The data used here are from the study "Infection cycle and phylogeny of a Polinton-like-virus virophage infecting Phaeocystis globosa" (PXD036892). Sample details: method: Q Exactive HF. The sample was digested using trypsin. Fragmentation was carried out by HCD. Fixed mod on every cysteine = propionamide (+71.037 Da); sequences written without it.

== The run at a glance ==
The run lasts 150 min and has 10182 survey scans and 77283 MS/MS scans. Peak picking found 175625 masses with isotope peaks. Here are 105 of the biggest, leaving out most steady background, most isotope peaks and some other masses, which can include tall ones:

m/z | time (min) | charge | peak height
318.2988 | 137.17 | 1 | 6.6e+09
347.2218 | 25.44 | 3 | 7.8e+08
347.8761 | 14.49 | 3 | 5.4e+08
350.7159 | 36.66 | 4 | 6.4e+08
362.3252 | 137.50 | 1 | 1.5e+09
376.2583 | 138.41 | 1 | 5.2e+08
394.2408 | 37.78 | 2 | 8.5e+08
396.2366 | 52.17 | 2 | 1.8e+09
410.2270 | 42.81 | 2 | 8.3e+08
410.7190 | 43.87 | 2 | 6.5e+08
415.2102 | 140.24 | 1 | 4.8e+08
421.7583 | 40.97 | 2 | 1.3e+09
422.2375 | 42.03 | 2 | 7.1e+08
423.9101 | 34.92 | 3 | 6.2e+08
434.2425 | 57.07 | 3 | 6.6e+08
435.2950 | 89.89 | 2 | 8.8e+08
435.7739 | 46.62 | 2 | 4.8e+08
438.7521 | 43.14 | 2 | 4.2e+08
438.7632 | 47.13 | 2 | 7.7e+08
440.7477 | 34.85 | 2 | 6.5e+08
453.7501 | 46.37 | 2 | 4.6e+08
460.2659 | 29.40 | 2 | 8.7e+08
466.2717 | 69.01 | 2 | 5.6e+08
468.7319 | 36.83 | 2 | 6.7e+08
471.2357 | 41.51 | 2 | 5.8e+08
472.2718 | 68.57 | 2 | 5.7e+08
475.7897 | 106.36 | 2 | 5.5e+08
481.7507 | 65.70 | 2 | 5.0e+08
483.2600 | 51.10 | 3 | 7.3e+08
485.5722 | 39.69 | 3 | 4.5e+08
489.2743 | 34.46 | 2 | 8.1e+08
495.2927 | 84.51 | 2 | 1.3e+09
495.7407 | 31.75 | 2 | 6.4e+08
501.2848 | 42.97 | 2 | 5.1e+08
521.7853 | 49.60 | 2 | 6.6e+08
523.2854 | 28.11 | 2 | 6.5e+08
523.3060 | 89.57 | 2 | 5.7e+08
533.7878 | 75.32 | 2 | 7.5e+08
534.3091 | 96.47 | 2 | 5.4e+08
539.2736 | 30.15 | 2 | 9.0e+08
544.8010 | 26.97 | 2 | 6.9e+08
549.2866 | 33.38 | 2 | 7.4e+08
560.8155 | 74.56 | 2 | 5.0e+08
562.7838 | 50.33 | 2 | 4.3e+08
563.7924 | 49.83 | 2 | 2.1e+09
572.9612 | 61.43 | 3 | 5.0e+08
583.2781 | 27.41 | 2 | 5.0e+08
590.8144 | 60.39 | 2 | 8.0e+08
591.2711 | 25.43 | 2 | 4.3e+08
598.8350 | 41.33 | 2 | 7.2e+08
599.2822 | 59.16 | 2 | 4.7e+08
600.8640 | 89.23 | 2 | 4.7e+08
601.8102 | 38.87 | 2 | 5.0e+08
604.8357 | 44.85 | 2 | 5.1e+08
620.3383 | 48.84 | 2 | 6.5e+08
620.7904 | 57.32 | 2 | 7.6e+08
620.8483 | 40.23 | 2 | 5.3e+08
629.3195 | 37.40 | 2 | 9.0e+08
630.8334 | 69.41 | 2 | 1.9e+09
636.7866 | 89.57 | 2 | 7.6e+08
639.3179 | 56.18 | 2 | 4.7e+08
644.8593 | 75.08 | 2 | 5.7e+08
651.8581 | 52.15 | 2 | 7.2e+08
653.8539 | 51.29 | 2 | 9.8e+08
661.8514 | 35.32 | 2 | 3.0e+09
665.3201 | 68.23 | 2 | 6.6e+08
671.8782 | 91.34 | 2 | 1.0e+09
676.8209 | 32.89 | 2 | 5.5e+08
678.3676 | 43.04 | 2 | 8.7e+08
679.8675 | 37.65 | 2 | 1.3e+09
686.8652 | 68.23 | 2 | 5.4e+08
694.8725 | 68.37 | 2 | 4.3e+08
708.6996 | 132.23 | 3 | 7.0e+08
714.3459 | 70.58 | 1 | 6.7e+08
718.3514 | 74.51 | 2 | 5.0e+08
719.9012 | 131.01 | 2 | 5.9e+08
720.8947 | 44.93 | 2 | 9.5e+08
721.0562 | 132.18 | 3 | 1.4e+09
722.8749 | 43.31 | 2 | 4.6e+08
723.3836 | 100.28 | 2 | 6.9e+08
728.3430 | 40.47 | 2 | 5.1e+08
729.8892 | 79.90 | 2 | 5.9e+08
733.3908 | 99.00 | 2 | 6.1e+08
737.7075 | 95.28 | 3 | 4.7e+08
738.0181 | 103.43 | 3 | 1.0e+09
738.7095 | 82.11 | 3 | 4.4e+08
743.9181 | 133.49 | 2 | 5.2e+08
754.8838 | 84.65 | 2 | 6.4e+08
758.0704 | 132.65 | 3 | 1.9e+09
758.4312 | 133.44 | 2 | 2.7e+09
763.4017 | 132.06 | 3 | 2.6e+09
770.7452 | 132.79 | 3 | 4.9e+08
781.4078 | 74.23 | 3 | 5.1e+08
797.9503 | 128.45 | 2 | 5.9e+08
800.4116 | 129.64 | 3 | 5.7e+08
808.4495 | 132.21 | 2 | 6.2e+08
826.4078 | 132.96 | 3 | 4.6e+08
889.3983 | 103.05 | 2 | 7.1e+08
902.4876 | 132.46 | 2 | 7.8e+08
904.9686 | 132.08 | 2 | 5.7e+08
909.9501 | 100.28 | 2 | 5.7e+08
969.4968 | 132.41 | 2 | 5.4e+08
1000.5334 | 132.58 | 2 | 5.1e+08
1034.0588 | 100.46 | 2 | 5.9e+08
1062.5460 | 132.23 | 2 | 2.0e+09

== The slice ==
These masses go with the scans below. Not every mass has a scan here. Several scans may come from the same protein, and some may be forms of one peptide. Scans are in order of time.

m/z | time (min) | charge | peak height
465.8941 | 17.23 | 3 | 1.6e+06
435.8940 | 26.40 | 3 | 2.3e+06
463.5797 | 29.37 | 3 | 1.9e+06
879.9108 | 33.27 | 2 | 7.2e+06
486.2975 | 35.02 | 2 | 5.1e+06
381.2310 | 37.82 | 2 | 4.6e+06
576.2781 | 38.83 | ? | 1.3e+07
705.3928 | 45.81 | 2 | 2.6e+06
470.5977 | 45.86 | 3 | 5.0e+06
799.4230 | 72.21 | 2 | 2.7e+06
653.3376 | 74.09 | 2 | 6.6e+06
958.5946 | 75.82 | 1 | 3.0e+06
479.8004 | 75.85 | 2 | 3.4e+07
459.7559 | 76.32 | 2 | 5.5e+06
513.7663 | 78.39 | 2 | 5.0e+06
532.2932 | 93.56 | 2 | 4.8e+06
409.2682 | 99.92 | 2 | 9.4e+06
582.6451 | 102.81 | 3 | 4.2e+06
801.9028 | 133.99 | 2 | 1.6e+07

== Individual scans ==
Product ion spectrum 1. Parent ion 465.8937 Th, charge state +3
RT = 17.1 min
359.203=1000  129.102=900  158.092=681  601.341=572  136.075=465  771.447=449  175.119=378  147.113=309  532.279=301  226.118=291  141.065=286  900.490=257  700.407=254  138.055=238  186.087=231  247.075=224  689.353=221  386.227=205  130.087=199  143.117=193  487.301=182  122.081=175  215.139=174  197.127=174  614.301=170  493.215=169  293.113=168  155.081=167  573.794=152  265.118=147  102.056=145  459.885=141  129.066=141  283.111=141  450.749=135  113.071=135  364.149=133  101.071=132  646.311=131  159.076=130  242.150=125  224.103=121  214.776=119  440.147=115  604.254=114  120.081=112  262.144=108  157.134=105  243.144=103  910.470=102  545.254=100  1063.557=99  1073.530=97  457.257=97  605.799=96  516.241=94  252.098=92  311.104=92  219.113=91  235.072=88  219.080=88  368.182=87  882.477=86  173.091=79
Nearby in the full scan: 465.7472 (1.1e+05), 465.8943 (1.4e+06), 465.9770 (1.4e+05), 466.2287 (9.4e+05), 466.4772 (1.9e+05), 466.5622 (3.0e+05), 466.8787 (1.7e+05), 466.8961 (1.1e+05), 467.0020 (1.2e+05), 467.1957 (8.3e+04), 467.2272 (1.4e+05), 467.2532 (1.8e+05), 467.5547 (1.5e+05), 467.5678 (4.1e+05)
Peptide candidates: {"NAM[Oxidation]YEAVNKPSR": "near certain"}
Identified fragments: {"y3": 359.203, "a2": 158.092, "y5": 601.341, "imm(Y)": 136.075, "y7": 771.447, "y1": 175.119, "y9(2+)": 532.279, "y8": 900.490, "y6": 700.407, "b2": 186.087, "y7(2+)": 386.227, "y4": 487.301, "int. YE": 293.113, "y10-64(2+)": 573.794, "int. YE-28": 265.118, "imm(E)": 102.056, "int. M[Oxidation]Y-28": 283.111, "y8(2+)": 450.749, "int. YEA": 364.149, "int. M[Oxidation]YE": 440.147, "int. NK": 243.144, "y9": 1063.557, "y10(2+)": 605.799, "int. M[Oxidation]Y": 311.104, "int. AM[Oxidation]": 219.080, "y8-18": 882.477}

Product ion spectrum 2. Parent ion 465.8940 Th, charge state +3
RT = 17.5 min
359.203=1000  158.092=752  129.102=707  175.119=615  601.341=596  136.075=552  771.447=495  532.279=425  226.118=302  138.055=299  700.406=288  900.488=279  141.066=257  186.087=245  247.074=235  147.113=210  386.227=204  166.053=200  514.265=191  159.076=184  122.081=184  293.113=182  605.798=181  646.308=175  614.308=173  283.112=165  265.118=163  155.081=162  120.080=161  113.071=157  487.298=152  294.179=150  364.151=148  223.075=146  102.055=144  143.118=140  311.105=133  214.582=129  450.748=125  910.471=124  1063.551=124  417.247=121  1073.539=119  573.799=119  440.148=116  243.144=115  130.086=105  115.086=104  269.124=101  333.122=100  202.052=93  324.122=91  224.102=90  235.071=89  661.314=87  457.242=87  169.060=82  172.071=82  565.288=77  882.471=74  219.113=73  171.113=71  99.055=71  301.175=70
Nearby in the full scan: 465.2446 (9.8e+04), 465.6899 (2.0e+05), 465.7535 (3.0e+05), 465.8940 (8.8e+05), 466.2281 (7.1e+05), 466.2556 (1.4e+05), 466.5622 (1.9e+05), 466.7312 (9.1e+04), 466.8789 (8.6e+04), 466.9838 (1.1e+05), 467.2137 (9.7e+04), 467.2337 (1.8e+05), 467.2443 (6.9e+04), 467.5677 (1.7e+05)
Same precursor as scan 1 and at about the same time. The peaks in common include that scan's y6, y7, y7(2+), y8, y8(2+), y9, y9(2+) and y10(2+).
Peptide candidates: {"NAM[Oxidation]YEAVNKPSR": "near certain"}
Identified fragments: {"y3": 359.203, "a2": 158.092, "y1": 175.119, "y5": 601.341, "imm(Y)": 136.075, "y7": 771.447, "y9(2+)": 532.279, "y6": 700.406, "y8": 900.488, "b2": 186.087, "y7(2+)": 386.227, "int. YE": 293.113, "y10(2+)": 605.798, "int. M[Oxidation]Y-28": 283.112, "int. YE-28": 265.118, "y4": 487.298, "int. YEA": 364.151, "imm(E)": 102.055, "int. AV-28": 143.118, "int. M[Oxidation]Y": 311.105, "y8(2+)": 450.748, "y9": 1063.551, "y10-64(2+)": 573.799, "int. M[Oxidation]YE": 440.148, "int. NK": 243.144, "b3-64": 269.124, "b3": 333.122, "b2-17": 169.060, "y8-18": 882.471, "int. AV": 171.113, "y5(2+)": 301.175}

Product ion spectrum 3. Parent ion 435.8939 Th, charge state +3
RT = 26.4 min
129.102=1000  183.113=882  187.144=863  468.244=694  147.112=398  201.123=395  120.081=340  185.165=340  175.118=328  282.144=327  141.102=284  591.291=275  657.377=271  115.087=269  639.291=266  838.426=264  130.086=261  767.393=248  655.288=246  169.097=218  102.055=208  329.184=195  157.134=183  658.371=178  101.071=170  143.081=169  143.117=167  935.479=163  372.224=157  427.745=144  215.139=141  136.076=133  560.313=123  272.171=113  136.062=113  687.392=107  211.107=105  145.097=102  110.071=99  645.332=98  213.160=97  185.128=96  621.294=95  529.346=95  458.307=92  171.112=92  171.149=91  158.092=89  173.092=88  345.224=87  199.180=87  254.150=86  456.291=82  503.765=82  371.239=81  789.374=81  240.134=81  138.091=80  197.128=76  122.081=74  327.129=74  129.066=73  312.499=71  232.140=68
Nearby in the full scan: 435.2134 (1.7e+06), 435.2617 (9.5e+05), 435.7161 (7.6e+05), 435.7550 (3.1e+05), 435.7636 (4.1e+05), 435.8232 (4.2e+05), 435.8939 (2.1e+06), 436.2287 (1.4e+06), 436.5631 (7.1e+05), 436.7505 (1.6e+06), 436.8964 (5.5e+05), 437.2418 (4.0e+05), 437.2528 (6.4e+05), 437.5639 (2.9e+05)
Peptide candidates: {"EVAAPAKSEFEK": "near certain"}
Identified fragments: {"y1-18": 129.102, "b5": 468.244, "y1": 147.112, "a2": 201.123, "imm(F)": 120.081, "b3-18": 282.144, "y5": 639.291, "y7": 838.426, "y1-17": 130.086, "y6": 767.393, "a1": 102.055, "y8": 935.479, "b2-18": 211.107, "y5-18": 621.294, "y9(2+)": 503.765, "int. AAP": 240.134}

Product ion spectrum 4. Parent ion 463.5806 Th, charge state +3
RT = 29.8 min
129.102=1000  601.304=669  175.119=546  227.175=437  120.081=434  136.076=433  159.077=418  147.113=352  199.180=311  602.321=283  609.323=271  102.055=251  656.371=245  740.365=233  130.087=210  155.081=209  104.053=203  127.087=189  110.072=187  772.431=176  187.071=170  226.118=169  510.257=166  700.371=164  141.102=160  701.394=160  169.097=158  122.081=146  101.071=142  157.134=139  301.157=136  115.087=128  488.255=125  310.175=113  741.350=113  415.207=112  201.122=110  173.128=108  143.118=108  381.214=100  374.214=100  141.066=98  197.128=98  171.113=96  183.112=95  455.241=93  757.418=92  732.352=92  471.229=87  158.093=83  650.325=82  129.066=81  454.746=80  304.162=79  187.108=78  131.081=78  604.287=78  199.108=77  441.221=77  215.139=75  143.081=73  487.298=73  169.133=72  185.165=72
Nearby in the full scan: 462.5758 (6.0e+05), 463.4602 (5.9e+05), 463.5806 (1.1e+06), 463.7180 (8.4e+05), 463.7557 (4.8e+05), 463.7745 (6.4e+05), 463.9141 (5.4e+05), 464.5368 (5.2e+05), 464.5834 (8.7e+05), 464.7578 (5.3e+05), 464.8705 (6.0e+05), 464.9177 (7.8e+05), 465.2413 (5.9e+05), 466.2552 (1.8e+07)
Peptide candidates: not identified

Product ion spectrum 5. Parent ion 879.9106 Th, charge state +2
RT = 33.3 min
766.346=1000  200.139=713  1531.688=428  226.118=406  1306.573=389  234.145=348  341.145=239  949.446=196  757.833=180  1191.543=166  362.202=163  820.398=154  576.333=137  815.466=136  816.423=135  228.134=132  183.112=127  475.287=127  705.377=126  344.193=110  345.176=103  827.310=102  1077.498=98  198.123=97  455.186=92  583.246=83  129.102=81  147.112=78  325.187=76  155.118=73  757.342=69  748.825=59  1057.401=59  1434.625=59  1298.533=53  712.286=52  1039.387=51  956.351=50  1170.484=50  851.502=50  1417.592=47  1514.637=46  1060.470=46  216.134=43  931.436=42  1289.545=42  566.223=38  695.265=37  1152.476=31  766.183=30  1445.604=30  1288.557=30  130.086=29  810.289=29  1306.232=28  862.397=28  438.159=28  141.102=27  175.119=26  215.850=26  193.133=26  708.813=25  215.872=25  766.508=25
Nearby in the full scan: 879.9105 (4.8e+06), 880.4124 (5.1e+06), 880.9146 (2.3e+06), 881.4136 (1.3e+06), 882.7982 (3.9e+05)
Peptide candidates: not identified

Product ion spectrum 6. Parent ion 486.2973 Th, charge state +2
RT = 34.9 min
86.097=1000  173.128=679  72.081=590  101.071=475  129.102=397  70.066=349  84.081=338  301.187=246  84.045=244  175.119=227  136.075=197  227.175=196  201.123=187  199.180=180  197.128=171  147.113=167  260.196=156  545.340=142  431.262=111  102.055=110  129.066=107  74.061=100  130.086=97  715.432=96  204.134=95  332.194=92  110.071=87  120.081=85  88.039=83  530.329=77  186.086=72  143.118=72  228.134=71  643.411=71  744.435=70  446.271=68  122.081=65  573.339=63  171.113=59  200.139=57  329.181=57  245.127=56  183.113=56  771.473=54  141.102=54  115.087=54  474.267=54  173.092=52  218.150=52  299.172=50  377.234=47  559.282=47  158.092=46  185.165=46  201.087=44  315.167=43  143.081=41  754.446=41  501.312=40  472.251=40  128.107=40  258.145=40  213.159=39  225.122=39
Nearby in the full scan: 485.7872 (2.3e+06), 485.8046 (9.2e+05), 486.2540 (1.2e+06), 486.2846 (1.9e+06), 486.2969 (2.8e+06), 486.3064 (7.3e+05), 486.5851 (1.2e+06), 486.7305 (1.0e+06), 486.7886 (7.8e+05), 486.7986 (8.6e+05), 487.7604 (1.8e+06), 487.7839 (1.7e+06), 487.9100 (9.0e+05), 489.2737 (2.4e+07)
Peptide candidates: {"TVQLVVQGK": "near certain"}
Identified fragments: {"imm(L/I)": 86.097, "a2": 173.128, "imm(V)": 72.081, "imm(Q)": 101.071, "y1-18": 129.102, "imm(K-17)": 84.081, "a3": 301.187, "imm(Q-17)": 84.045, "b2": 201.123, "y1": 147.113, "y4": 431.262, "a1": 74.061, "y1-17": 130.086, "y2": 204.134, "y3": 332.194, "y5": 530.329, "int. QG": 186.086, "int. VQ": 228.134, "y6": 643.411, "int. VQ-28": 200.139, "b3": 329.181, "b2-18": 183.113, "y7": 771.473, "int. QG-28": 158.092, "int. LV-28": 185.165, "y3-17": 315.167, "y7-17": 754.446, "int. LV": 213.159}

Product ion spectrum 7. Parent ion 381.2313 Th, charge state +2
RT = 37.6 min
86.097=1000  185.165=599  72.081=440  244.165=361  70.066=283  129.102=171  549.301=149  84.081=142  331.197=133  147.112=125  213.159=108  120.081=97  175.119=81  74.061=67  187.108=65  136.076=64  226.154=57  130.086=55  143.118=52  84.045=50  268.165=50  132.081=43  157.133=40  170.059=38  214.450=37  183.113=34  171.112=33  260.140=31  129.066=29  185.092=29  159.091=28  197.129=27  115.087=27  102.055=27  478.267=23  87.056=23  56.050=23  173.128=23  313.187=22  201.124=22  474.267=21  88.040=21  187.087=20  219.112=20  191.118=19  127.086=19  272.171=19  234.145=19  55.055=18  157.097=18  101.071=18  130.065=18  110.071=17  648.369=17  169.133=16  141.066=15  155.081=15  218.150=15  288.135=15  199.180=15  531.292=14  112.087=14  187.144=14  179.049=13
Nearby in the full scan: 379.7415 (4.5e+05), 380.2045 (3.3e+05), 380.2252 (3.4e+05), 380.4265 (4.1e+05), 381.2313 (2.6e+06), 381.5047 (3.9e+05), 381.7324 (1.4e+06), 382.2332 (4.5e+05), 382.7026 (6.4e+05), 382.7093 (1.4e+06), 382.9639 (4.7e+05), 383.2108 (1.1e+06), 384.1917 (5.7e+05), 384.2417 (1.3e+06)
Peptide candidates: {"LVAFSPK": "near certain"}
Identified fragments: {"imm(L/I)": 86.097, "a2": 185.165, "imm(V)": 72.081, "y2": 244.165, "imm(P)": 70.066, "y1-18": 129.102, "y5": 549.301, "imm(K-17)": 84.081, "y3": 331.197, "y1": 147.112, "b2": 213.159, "imm(F)": 120.081, "y2-18": 226.154, "y1-17": 130.086, "int. VA-28": 143.118, "int. VA": 171.112, "int. SP": 185.092, "y4": 478.267, "y3-18": 313.187, "int. AF": 219.112, "int. AF-28": 191.118, "int. SP-28": 157.097, "y6": 648.369, "y5-18": 531.292}

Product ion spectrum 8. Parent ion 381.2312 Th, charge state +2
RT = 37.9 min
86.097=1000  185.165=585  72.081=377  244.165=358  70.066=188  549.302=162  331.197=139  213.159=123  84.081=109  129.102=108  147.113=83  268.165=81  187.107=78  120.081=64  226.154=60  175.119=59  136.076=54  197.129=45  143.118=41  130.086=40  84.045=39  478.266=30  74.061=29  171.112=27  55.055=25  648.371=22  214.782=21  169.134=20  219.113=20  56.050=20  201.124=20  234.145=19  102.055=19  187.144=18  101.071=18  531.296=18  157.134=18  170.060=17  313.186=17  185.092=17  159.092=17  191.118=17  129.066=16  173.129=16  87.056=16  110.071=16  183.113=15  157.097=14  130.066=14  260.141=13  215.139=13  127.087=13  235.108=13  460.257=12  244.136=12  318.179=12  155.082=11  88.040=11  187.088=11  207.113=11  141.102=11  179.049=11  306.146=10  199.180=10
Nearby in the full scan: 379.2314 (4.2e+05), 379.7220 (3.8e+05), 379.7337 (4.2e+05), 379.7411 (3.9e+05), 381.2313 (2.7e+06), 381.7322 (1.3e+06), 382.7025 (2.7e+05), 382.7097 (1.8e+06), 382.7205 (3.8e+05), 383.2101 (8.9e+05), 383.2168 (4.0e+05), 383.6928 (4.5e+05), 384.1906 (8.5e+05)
Same precursor as scan 7 and at about the same time. The peaks in common include that scan's b2, y1, y2, y3, y4, y5 and y6.
Peptide candidates: {"LVAFSPK": "near certain"}
Identified fragments: {"imm(L/I)": 86.097, "a2": 185.165, "imm(V)": 72.081, "y2": 244.165, "imm(P)": 70.066, "y5": 549.302, "y3": 331.197, "b2": 213.159, "imm(K-17)": 84.081, "y1-18": 129.102, "y1": 147.113, "imm(F)": 120.081, "y2-18": 226.154, "int. VA-28": 143.118, "y1-17": 130.086, "y4": 478.266, "int. VA": 171.112, "y6": 648.371, "int. AF": 219.113, "y5-18": 531.296, "y3-18": 313.186, "int. SP": 185.092, "int. AF-28": 191.118, "int. SP-28": 157.097, "int. FS": 235.108, "y4-18": 460.257, "int. VAF": 318.179, "int. FS-28": 207.113, "int. AFS": 306.146}

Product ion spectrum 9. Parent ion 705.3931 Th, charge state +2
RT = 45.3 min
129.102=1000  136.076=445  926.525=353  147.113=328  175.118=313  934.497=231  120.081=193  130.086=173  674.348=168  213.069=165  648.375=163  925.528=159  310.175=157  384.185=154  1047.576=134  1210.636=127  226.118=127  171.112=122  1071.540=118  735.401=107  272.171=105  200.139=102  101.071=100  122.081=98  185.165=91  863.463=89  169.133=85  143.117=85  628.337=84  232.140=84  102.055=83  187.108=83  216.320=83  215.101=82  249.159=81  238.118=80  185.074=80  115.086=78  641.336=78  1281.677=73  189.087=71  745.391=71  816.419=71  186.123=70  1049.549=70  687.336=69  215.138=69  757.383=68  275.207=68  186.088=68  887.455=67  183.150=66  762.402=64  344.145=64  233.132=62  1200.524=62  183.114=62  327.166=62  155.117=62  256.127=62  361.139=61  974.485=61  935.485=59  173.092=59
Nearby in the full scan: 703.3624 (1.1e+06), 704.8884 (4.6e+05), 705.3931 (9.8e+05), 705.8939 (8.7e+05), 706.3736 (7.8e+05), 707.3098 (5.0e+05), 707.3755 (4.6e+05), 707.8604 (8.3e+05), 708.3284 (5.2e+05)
Peptide candidates: {"KAYLAQSPQLYK": "near certain"}
Identified fragments: {"y1-18": 129.102, "imm(Y)": 136.076, "y1": 147.113, "y8": 934.497, "y1-17": 130.086, "y5": 648.375, "y2": 310.175, "int. AQSP": 384.185, "y9": 1047.576, "y10": 1210.636, "y6": 735.401, "b2": 200.139, "imm(Q)": 101.071, "y7": 863.463, "y11(2+)": 641.336, "y11": 1281.677, "b7-17": 745.391, "b7": 762.402, "b2-17": 183.114}

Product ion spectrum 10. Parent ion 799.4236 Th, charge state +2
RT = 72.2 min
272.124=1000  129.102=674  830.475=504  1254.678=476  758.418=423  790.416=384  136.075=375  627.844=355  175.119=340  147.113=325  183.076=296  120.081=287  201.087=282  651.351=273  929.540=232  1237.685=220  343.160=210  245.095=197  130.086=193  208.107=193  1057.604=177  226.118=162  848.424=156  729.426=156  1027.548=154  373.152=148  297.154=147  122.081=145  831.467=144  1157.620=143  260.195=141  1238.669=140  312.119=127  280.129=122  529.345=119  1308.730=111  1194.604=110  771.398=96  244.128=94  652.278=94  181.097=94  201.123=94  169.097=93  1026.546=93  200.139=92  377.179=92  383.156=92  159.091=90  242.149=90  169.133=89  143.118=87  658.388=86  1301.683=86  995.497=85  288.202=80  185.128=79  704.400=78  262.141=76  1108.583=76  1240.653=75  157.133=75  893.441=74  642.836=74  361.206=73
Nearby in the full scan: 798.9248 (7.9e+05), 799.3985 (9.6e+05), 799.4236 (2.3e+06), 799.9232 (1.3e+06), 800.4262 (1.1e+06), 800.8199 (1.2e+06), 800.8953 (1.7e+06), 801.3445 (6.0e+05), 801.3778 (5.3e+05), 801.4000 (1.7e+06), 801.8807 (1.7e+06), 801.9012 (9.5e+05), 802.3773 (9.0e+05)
Peptide candidates: {"QPAPM[Oxidation]QVTAEQILR": "near certain"}
Identified fragments: {"y7": 830.475, "parent-18(2+)": 790.416, "y1": 175.119, "y11(2+)": 651.351, "y8": 929.540, "y11-64": 1237.685, "b2-18": 208.107, "y9": 1057.604, "b2": 226.118, "y6": 729.426, "int. PM[Oxidation]Q": 373.152, "b3": 297.154, "b3-17": 280.129, "y4": 529.345, "y12-64": 1308.730, "b6-17": 652.278, "b4-17": 377.179, "y5": 658.388, "y11": 1301.683, "y2": 288.202, "y11-17(2+)": 642.836}

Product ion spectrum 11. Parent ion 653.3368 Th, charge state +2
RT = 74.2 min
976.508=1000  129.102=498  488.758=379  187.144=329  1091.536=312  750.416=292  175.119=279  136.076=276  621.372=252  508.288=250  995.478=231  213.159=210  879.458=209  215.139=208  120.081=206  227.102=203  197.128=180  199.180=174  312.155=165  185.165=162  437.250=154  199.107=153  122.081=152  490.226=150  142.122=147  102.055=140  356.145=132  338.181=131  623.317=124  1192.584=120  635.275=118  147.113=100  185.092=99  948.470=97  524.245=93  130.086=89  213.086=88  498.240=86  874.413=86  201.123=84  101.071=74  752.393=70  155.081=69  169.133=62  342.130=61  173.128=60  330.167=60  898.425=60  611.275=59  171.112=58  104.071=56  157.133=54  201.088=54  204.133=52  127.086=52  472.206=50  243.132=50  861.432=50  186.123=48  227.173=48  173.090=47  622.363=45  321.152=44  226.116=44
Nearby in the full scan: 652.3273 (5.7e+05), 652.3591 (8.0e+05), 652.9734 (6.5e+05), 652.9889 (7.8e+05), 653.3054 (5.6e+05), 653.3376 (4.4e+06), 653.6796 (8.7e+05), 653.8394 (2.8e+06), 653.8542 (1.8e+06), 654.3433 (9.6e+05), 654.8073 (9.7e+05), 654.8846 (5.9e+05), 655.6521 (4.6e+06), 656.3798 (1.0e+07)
Peptide candidates: {"ITDPEELAVYR": "near certain"}
Identified fragments: {"y8": 976.508, "y8(2+)": 488.758, "a2": 187.144, "y9": 1091.536, "y6": 750.416, "y1": 175.119, "imm(Y)": 136.076, "y5": 621.372, "y4": 508.288, "y7": 879.458, "b2": 215.139, "int. PE": 227.102, "b2-18": 197.128, "b3-18": 312.155, "y3": 437.250, "int. PE-28": 199.107, "imm(E)": 102.055, "int. PEE": 356.145, "y2": 338.181, "y10": 1192.584, "int. DP-28": 185.092, "int. DP": 213.086, "int. DPE": 342.130, "b3": 330.167, "int. AV": 171.112, "int. EL": 243.132, "y2-17": 321.152}

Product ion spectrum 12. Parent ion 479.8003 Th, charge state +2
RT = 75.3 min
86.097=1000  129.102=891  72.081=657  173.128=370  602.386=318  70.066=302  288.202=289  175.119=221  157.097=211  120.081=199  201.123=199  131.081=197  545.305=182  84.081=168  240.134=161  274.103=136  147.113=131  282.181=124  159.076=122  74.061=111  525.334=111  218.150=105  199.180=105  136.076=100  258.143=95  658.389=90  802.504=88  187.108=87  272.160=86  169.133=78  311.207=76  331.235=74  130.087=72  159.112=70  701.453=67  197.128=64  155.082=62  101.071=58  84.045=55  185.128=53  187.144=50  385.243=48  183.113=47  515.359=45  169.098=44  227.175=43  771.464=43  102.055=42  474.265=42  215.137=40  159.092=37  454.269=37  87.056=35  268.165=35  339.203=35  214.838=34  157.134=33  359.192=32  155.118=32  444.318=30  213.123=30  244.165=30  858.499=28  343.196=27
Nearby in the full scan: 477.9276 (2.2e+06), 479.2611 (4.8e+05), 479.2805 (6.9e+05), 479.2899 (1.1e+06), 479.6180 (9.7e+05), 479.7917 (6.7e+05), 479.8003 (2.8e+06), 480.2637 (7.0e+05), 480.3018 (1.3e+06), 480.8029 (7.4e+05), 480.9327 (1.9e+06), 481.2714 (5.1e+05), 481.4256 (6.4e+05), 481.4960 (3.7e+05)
Peptide candidates: {"GVTVSALLAK": "near certain"}
Identified fragments: {"imm(L/I)": 86.097, "a2": 129.102, "imm(V)": 72.081, "y6": 602.386, "b2": 157.097, "y2-17": 201.123, "int. SA-28": 131.081, "imm(K-17)": 84.081, "b3-18": 240.134, "y1": 147.113, "int. SA": 159.076, "imm(T)": 74.061, "y2": 218.150, "int. LL-28": 199.180, "b3": 258.143, "y8": 802.504, "int. VS": 187.108, "int. SAL": 272.160, "y3": 331.235, "y1-17": 130.087, "int. VS-28": 159.112, "y7": 701.453, "int. AL": 185.128, "int. SALL": 385.243, "y5": 515.359, "int. VS-18": 169.098, "int. LL": 227.175, "b4-18": 339.203, "int. AL-28": 157.134, "int. TVSA": 359.192, "y4": 444.318}

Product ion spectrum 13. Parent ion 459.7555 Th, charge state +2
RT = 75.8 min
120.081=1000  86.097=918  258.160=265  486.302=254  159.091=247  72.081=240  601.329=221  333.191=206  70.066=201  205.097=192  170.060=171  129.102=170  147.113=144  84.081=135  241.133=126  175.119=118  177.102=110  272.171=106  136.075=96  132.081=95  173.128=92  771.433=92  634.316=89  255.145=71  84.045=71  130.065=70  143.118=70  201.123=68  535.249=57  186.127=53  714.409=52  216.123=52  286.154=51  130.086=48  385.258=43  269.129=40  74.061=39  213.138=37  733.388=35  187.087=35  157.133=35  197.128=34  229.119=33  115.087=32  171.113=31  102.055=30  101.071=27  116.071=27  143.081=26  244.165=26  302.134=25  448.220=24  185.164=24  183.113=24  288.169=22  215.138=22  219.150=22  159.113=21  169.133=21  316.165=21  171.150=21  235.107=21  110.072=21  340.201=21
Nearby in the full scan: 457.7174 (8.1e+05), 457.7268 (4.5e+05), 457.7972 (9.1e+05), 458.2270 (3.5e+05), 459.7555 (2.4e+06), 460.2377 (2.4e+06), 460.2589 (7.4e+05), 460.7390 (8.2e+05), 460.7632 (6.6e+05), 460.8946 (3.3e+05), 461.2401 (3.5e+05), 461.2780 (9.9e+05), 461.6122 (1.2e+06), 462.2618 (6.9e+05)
Peptide candidates: {"FGLDTLPR": "near certain"}
Identified fragments: {"imm(F)": 120.081, "imm(L/I)": 86.097, "y4": 486.302, "y5": 601.329, "imm(P)": 70.066, "b2": 205.097, "y1": 175.119, "a2": 177.102, "y2": 272.171, "y7": 771.433, "y2-17": 255.145, "int. GL-28": 143.118, "int. LD-28": 201.123, "y6": 714.409, "y3": 385.258, "imm(T)": 74.061, "b2-18": 187.087, "int. TL-18": 197.128, "int. LD": 229.119, "int. GL": 171.113, "int. TL": 215.138}
Probable second peptide in the scan: WVVSDWK [z=2] - y1 147.113, b2 286.154, y2 333.191, y3 448.220, y4 535.249, y5 634.316, y6 733.388

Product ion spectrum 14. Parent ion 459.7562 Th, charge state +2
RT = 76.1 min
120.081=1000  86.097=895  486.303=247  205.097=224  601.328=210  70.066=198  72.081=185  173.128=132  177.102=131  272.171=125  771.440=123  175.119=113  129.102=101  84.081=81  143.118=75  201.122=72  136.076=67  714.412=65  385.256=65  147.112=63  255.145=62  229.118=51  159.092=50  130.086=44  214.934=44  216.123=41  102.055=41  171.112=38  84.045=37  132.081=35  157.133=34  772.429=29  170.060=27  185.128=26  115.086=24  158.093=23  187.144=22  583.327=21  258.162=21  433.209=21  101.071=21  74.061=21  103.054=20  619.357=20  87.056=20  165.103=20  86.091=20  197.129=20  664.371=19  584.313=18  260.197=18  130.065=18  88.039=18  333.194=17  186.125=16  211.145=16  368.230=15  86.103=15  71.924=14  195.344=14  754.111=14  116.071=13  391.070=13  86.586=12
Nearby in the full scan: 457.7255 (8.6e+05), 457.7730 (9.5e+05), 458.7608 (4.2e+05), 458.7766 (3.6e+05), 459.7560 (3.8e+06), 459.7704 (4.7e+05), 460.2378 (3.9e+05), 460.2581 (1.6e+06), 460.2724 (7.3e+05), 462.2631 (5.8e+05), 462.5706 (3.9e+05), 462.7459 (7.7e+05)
The same precursor as scan 13 and at about the same time. The peaks in common include scan 13's b2, y1, y2, y3, y4, y5, y6 and y7.
Peptide candidates: {"FGLDTLPR": "near certain"}
Identified fragments: {"imm(F)": 120.081, "imm(L/I)": 86.097, "y4": 486.303, "b2": 205.097, "y5": 601.328, "imm(P)": 70.066, "a2": 177.102, "y2": 272.171, "y7": 771.440, "y1": 175.119, "int. GL-28": 143.118, "int. LD-28": 201.122, "y6": 714.412, "y3": 385.256, "y2-17": 255.145, "int. LD": 229.118, "int. GL": 171.112, "y1-17": 158.093, "y5-18": 583.327, "b4": 433.209, "imm(T)": 74.061, "imm(D)": 88.039, "int. LP": 211.145, "y3-17": 368.230}

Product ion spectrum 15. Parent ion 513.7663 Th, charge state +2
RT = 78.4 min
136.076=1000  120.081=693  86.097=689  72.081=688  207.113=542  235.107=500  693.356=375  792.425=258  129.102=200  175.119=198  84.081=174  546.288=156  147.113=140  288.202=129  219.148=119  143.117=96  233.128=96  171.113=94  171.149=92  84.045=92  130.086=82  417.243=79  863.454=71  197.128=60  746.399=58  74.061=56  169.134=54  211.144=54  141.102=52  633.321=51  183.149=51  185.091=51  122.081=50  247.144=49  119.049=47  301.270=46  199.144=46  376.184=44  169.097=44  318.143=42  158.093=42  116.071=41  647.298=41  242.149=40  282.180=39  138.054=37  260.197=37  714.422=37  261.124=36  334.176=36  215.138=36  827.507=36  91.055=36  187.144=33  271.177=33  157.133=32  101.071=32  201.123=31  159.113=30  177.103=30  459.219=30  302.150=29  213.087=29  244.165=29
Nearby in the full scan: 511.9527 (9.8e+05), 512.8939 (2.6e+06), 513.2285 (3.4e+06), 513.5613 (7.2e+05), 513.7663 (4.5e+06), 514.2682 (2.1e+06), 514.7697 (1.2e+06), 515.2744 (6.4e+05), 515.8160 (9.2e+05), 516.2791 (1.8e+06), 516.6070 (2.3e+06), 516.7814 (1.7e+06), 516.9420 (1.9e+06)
Peptide candidates: {"YAVFEELR": "near certain"}
Identified fragments: {"imm(Y)": 136.076, "imm(F)": 120.081, "imm(L/I)": 86.097, "imm(V)": 72.081, "a2": 207.113, "b2": 235.107, "y5": 693.356, "y6": 792.425, "y1": 175.119, "y4": 546.288, "y2": 288.202, "int. VF-28": 219.148, "int. AV-28": 143.117, "int. AV": 171.113, "imm(E-18)": 84.045, "y3": 417.243, "y7": 863.454, "int. VF": 247.144, "int. VFE": 376.184, "y1-17": 158.093, "b3": 334.176, "y2-17": 271.177}

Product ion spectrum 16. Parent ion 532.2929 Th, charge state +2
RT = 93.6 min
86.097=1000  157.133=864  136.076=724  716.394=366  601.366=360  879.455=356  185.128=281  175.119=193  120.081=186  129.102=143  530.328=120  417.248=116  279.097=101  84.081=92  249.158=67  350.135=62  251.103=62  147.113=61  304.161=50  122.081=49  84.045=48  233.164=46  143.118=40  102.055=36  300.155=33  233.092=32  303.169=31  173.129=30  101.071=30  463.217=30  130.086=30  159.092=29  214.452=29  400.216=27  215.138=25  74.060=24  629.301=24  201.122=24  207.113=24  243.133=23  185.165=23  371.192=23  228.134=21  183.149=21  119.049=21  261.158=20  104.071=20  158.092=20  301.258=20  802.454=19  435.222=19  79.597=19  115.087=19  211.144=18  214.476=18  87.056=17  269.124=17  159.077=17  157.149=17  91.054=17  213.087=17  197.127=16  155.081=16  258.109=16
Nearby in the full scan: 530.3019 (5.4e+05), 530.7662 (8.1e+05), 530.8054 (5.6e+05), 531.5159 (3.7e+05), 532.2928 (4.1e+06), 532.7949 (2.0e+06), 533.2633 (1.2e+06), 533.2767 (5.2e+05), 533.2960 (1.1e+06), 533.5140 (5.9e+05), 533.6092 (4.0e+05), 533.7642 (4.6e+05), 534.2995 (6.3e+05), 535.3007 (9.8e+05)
Peptide candidates: {"ALYDALLER": "near certain"}
Identified fragments: {"imm(L/I)": 86.097, "a2": 157.133, "imm(Y)": 136.076, "y6": 716.394, "y5": 601.366, "y7": 879.455, "b2": 185.128, "y1": 175.119, "y4": 530.328, "y3": 417.248, "int. YD": 279.097, "int. YDA": 350.135, "int. YD-28": 251.103, "y2": 304.161, "imm(E-18)": 84.045, "imm(E)": 102.055, "int. DAL": 300.155, "b4": 463.217, "y3-17": 400.216, "int. LE-28": 215.138, "int. LE": 243.133, "y1-17": 158.092, "a4": 435.222}

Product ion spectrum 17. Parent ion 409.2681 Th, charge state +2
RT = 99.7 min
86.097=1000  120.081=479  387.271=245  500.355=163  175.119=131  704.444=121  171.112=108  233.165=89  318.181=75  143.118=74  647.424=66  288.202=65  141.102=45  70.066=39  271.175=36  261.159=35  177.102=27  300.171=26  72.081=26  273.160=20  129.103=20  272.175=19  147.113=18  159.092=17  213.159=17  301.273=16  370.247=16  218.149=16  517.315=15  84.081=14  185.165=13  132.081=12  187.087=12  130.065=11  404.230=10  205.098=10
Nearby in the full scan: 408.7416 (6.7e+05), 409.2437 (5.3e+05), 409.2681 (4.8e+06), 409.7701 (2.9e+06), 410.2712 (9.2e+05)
Peptide candidates: {"LGFLVLR": "near certain"}
Identified fragments: {"imm(L/I)": 86.097, "imm(F)": 120.081, "y3": 387.271, "y4": 500.355, "y1": 175.119, "y6": 704.444, "b2": 171.112, "int. FL-28": 233.165, "b3": 318.181, "a2": 143.118, "y5": 647.424, "y2": 288.202, "y2-17": 271.175, "int. FL": 261.159, "int. GF-28": 177.102, "b3-18": 300.171, "imm(V)": 72.081, "int. LV": 213.159, "y3-17": 370.247, "int. LV-28": 185.165, "int. GF": 205.098}

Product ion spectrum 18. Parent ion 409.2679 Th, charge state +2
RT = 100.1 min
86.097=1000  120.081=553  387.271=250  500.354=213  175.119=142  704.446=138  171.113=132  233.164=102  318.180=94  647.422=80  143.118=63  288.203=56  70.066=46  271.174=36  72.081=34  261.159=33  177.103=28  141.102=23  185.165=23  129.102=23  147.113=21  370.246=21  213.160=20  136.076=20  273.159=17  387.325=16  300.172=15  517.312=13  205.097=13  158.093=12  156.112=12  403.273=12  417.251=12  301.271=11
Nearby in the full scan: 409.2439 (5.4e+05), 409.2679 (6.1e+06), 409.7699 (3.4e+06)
Same precursor as scan 17 and at about the same time. The peaks in common include scan 17's b2, b3, y1, y2, y3, y4, y5 and y6.
Peptide candidates: {"LGFLVLR": "near certain"}
Identified fragments: {"imm(L/I)": 86.097, "imm(F)": 120.081, "y3": 387.271, "y4": 500.354, "y1": 175.119, "y6": 704.446, "b2": 171.113, "int. FL-28": 233.164, "b3": 318.180, "y5": 647.422, "a2": 143.118, "y2": 288.203, "y2-17": 271.174, "imm(V)": 72.081, "int. FL": 261.159, "int. GF-28": 177.103, "int. LV-28": 185.165, "y3-17": 370.246, "int. LV": 213.160, "b3-18": 300.172, "int. GF": 205.097, "y1-17": 158.093, "int. GFLV": 417.251}

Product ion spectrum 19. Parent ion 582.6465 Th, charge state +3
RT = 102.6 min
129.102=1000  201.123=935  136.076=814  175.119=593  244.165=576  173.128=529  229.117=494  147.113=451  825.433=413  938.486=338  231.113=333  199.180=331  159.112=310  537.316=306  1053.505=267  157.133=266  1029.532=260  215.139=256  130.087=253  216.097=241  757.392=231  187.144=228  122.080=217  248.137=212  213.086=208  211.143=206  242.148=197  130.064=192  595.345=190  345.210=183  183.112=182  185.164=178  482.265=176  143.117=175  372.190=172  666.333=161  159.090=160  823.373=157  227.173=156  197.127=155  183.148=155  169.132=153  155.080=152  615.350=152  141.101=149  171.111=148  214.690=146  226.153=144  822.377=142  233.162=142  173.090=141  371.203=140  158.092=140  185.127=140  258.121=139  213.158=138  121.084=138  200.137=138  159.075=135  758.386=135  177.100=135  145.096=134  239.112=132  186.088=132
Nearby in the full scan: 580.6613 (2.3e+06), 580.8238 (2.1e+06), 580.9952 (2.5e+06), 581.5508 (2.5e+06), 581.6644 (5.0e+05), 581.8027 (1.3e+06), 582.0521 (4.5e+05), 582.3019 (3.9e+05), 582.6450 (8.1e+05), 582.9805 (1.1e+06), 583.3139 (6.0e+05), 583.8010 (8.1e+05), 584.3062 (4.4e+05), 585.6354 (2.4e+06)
Peptide candidates: {"QFLLSQGFTEIHTPK": "near certain"}
Identified fragments: {"y1-18": 129.102, "y2": 244.165, "y1": 147.113, "y7": 825.433, "y9": 1029.532, "y1-17": 130.087, "b7-17": 757.392, "a2": 248.137, "y5": 595.345, "y3": 345.210, "y4": 482.265, "b3-17": 372.190, "y2-18": 226.153, "b3-18": 371.203, "b2-18": 258.121}

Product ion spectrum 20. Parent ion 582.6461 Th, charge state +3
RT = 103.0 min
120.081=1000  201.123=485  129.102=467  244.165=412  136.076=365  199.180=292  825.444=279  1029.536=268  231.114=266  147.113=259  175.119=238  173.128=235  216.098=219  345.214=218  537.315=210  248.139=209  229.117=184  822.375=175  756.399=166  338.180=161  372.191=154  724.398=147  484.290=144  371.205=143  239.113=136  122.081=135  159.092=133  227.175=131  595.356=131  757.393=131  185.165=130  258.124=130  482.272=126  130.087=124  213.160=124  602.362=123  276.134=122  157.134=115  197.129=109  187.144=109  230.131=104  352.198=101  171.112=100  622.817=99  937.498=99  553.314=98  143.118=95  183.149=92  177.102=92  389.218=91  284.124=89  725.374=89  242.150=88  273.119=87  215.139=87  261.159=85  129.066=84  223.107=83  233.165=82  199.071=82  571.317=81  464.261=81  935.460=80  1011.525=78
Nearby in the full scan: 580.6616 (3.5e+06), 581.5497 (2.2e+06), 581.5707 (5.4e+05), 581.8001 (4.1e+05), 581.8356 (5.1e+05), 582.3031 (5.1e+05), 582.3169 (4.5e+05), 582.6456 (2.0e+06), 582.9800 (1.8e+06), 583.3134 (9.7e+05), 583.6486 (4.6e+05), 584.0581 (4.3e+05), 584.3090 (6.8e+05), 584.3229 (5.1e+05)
The same precursor as scan 19 and at about the same time. The peaks in common include scan 19's y1, y2, y3, y4, y5, y7 and y9.
Peptide candidates: {"QFLLSQGFTEIHTPK": "near certain"}
Identified fragments: {"imm(F)": 120.081, "int. LS": 201.123, "y1-18": 129.102, "y2": 244.165, "int. LL-28": 199.180, "y7": 825.444, "y9": 1029.536, "y1": 147.113, "int. LS-28": 173.128, "int. SQ": 216.098, "y3": 345.214, "a2": 248.139, "b7-18": 756.399, "b3-17": 372.191, "y6": 724.398, "b4-18": 484.290, "b3-18": 371.205, "int. HT": 239.113, "int. LL": 227.175, "y5": 595.356, "b7-17": 757.393, "b2-18": 258.124, "y4": 482.272, "y1-17": 130.087, "b2": 276.134, "int. IHT": 352.198, "y11(2+)": 622.817, "b3": 389.218, "int. SQG": 273.119, "int. FL": 261.159, "int. FL-28": 233.165, "y4-18": 464.261, "y9-18": 1011.525}

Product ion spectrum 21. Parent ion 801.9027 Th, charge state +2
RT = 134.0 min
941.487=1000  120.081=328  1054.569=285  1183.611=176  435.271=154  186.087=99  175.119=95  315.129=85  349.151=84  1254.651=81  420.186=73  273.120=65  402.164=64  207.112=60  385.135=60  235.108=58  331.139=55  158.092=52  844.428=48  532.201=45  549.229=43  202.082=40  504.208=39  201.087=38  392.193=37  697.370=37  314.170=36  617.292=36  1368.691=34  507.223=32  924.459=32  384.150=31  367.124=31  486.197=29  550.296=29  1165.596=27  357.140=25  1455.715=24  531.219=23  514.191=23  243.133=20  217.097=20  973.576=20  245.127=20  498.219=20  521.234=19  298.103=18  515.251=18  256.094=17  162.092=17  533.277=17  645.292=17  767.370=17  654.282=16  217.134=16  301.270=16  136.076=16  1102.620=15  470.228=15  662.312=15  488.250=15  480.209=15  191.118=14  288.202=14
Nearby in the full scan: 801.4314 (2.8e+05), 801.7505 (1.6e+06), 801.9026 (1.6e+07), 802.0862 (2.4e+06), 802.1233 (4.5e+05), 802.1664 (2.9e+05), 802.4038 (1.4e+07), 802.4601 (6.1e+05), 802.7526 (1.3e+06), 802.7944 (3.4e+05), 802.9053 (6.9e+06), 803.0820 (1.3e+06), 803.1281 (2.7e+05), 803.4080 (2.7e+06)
Peptide candidates: {"FSNAELPFFDFLR": "near certain"}
Identified fragments: {"y7": 941.487, "imm(F)": 120.081, "y8": 1054.569, "y9": 1183.611, "y3": 435.271, "int. NA": 186.087, "y1": 175.119, "int. NAE": 315.129, "b3": 349.151, "y10": 1254.651, "b4": 420.186, "int. SNA": 273.120, "int. SNAE": 402.164, "a2": 207.112, "b2": 235.108, "b3-18": 331.139, "y1-17": 158.092, "y6": 844.428, "b5-17": 532.201, "b5": 549.229, "int. SN": 202.082, "int. AE": 201.087, "a4": 392.193, "y5": 697.370, "int. AEL": 314.170, "y11": 1368.691, "int. PFFD": 507.223, "y7-17": 924.459, "y4": 550.296, "y9-18": 1165.596, "y12": 1455.715, "b5-18": 531.219, "int. EL": 243.133, "b2-18": 217.097, "int. PF": 245.127, "a5": 521.234, "y4-17": 533.277, "b6-17": 645.292, "int. PFFDFL": 767.370, "int. PF-28": 217.134, "b6": 662.312, "y2": 288.202}

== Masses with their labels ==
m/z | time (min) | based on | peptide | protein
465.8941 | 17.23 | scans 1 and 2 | NAM[Oxidation]YEAVNKPSR | TauD/TfdA-like domain-containing protein (A0A7S0HT46)
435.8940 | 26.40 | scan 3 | EVAAPAKSEFEK | TauD/TfdA-like domain-containing protein (A0A7S0HT46)
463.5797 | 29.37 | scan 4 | unassigned | -
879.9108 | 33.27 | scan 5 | unassigned | -
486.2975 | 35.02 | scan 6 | TVQLVVQGK | aspartate--tRNA ligase (A0A7S0E4Y5)
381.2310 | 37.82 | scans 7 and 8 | LVAFSPK | TauD/TfdA-like domain-containing protein (A0A7S0HT46)
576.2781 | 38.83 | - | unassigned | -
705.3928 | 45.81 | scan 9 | KAYLAQSPQLYK | aspartate--tRNA ligase (A0A7S0E4Y5)
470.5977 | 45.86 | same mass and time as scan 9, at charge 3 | KAYLAQSPQLYK | aspartate--tRNA ligase (A0A7S0E4Y5)
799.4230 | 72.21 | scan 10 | QPAPM[Oxidation]QVTAEQILR | Suppressor of forked domain-containing protein (A0A7S0F1Q0)
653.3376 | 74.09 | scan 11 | ITDPEELAVYR | Suppressor of forked domain-containing protein (A0A7S0F1Q0)
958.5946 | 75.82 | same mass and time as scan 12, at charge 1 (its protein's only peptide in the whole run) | GVTVSALLAK | 2-oxoacid dehydrogenase acyltransferase catalytic domain-containing protein (A0A7S0ECH2) (rests on one peptide)
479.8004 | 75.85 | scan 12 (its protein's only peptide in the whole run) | GVTVSALLAK | 2-oxoacid dehydrogenase acyltransferase catalytic domain-containing protein (A0A7S0ECH2) (rests on one peptide)
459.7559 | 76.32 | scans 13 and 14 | FGLDTLPR | Suppressor of forked domain-containing protein (A0A7S0F1Q0)
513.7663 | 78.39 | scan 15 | YAVFEELR | Suppressor of forked domain-containing protein (A0A7S0F1Q0)
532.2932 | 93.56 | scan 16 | ALYDALLER | Suppressor of forked domain-containing protein (A0A7S0F1Q0)
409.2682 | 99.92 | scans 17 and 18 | LGFLVLR | aspartate--tRNA ligase (A0A7S0E4Y5)
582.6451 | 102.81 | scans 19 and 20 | QFLLSQGFTEIHTPK | aspartate--tRNA ligase (A0A7S0E4Y5)
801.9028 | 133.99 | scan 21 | FSNAELPFFDFLR | TauD/TfdA-like domain-containing protein (A0A7S0HT46)

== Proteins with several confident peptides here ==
- Scans 1, 2, 3, 7, 8 and 21: 4 peptides of TauD/TfdA-like domain-containing protein (PANT1444_LOCUS13563, A0A7S0HT46, Phaeocystis antarctica). These scans cover residues 32-43, 161-172, 233-245 and 292-298 of its 407 residues.
- Scans 6, 9, 17, 18, 19 and 20: 4 peptides of aspartate--tRNA ligase (PANT1444_LOCUS3945, A0A7S0E4Y5, Phaeocystis antarctica). These scans cover residues 179-185, 190-198, 307-321 and 342-353 of its 602 residues.
- Scans 10, 11, 13, 14, 15 and 16: 5 peptides of Suppressor of forked domain-containing protein (PANT1444_LOCUS16059, A0A7S0F1Q0, Phaeocystis antarctica). These scans cover residues 15-28, 46-56, 270-277, 374-381 and 531-539 of its 668 residues.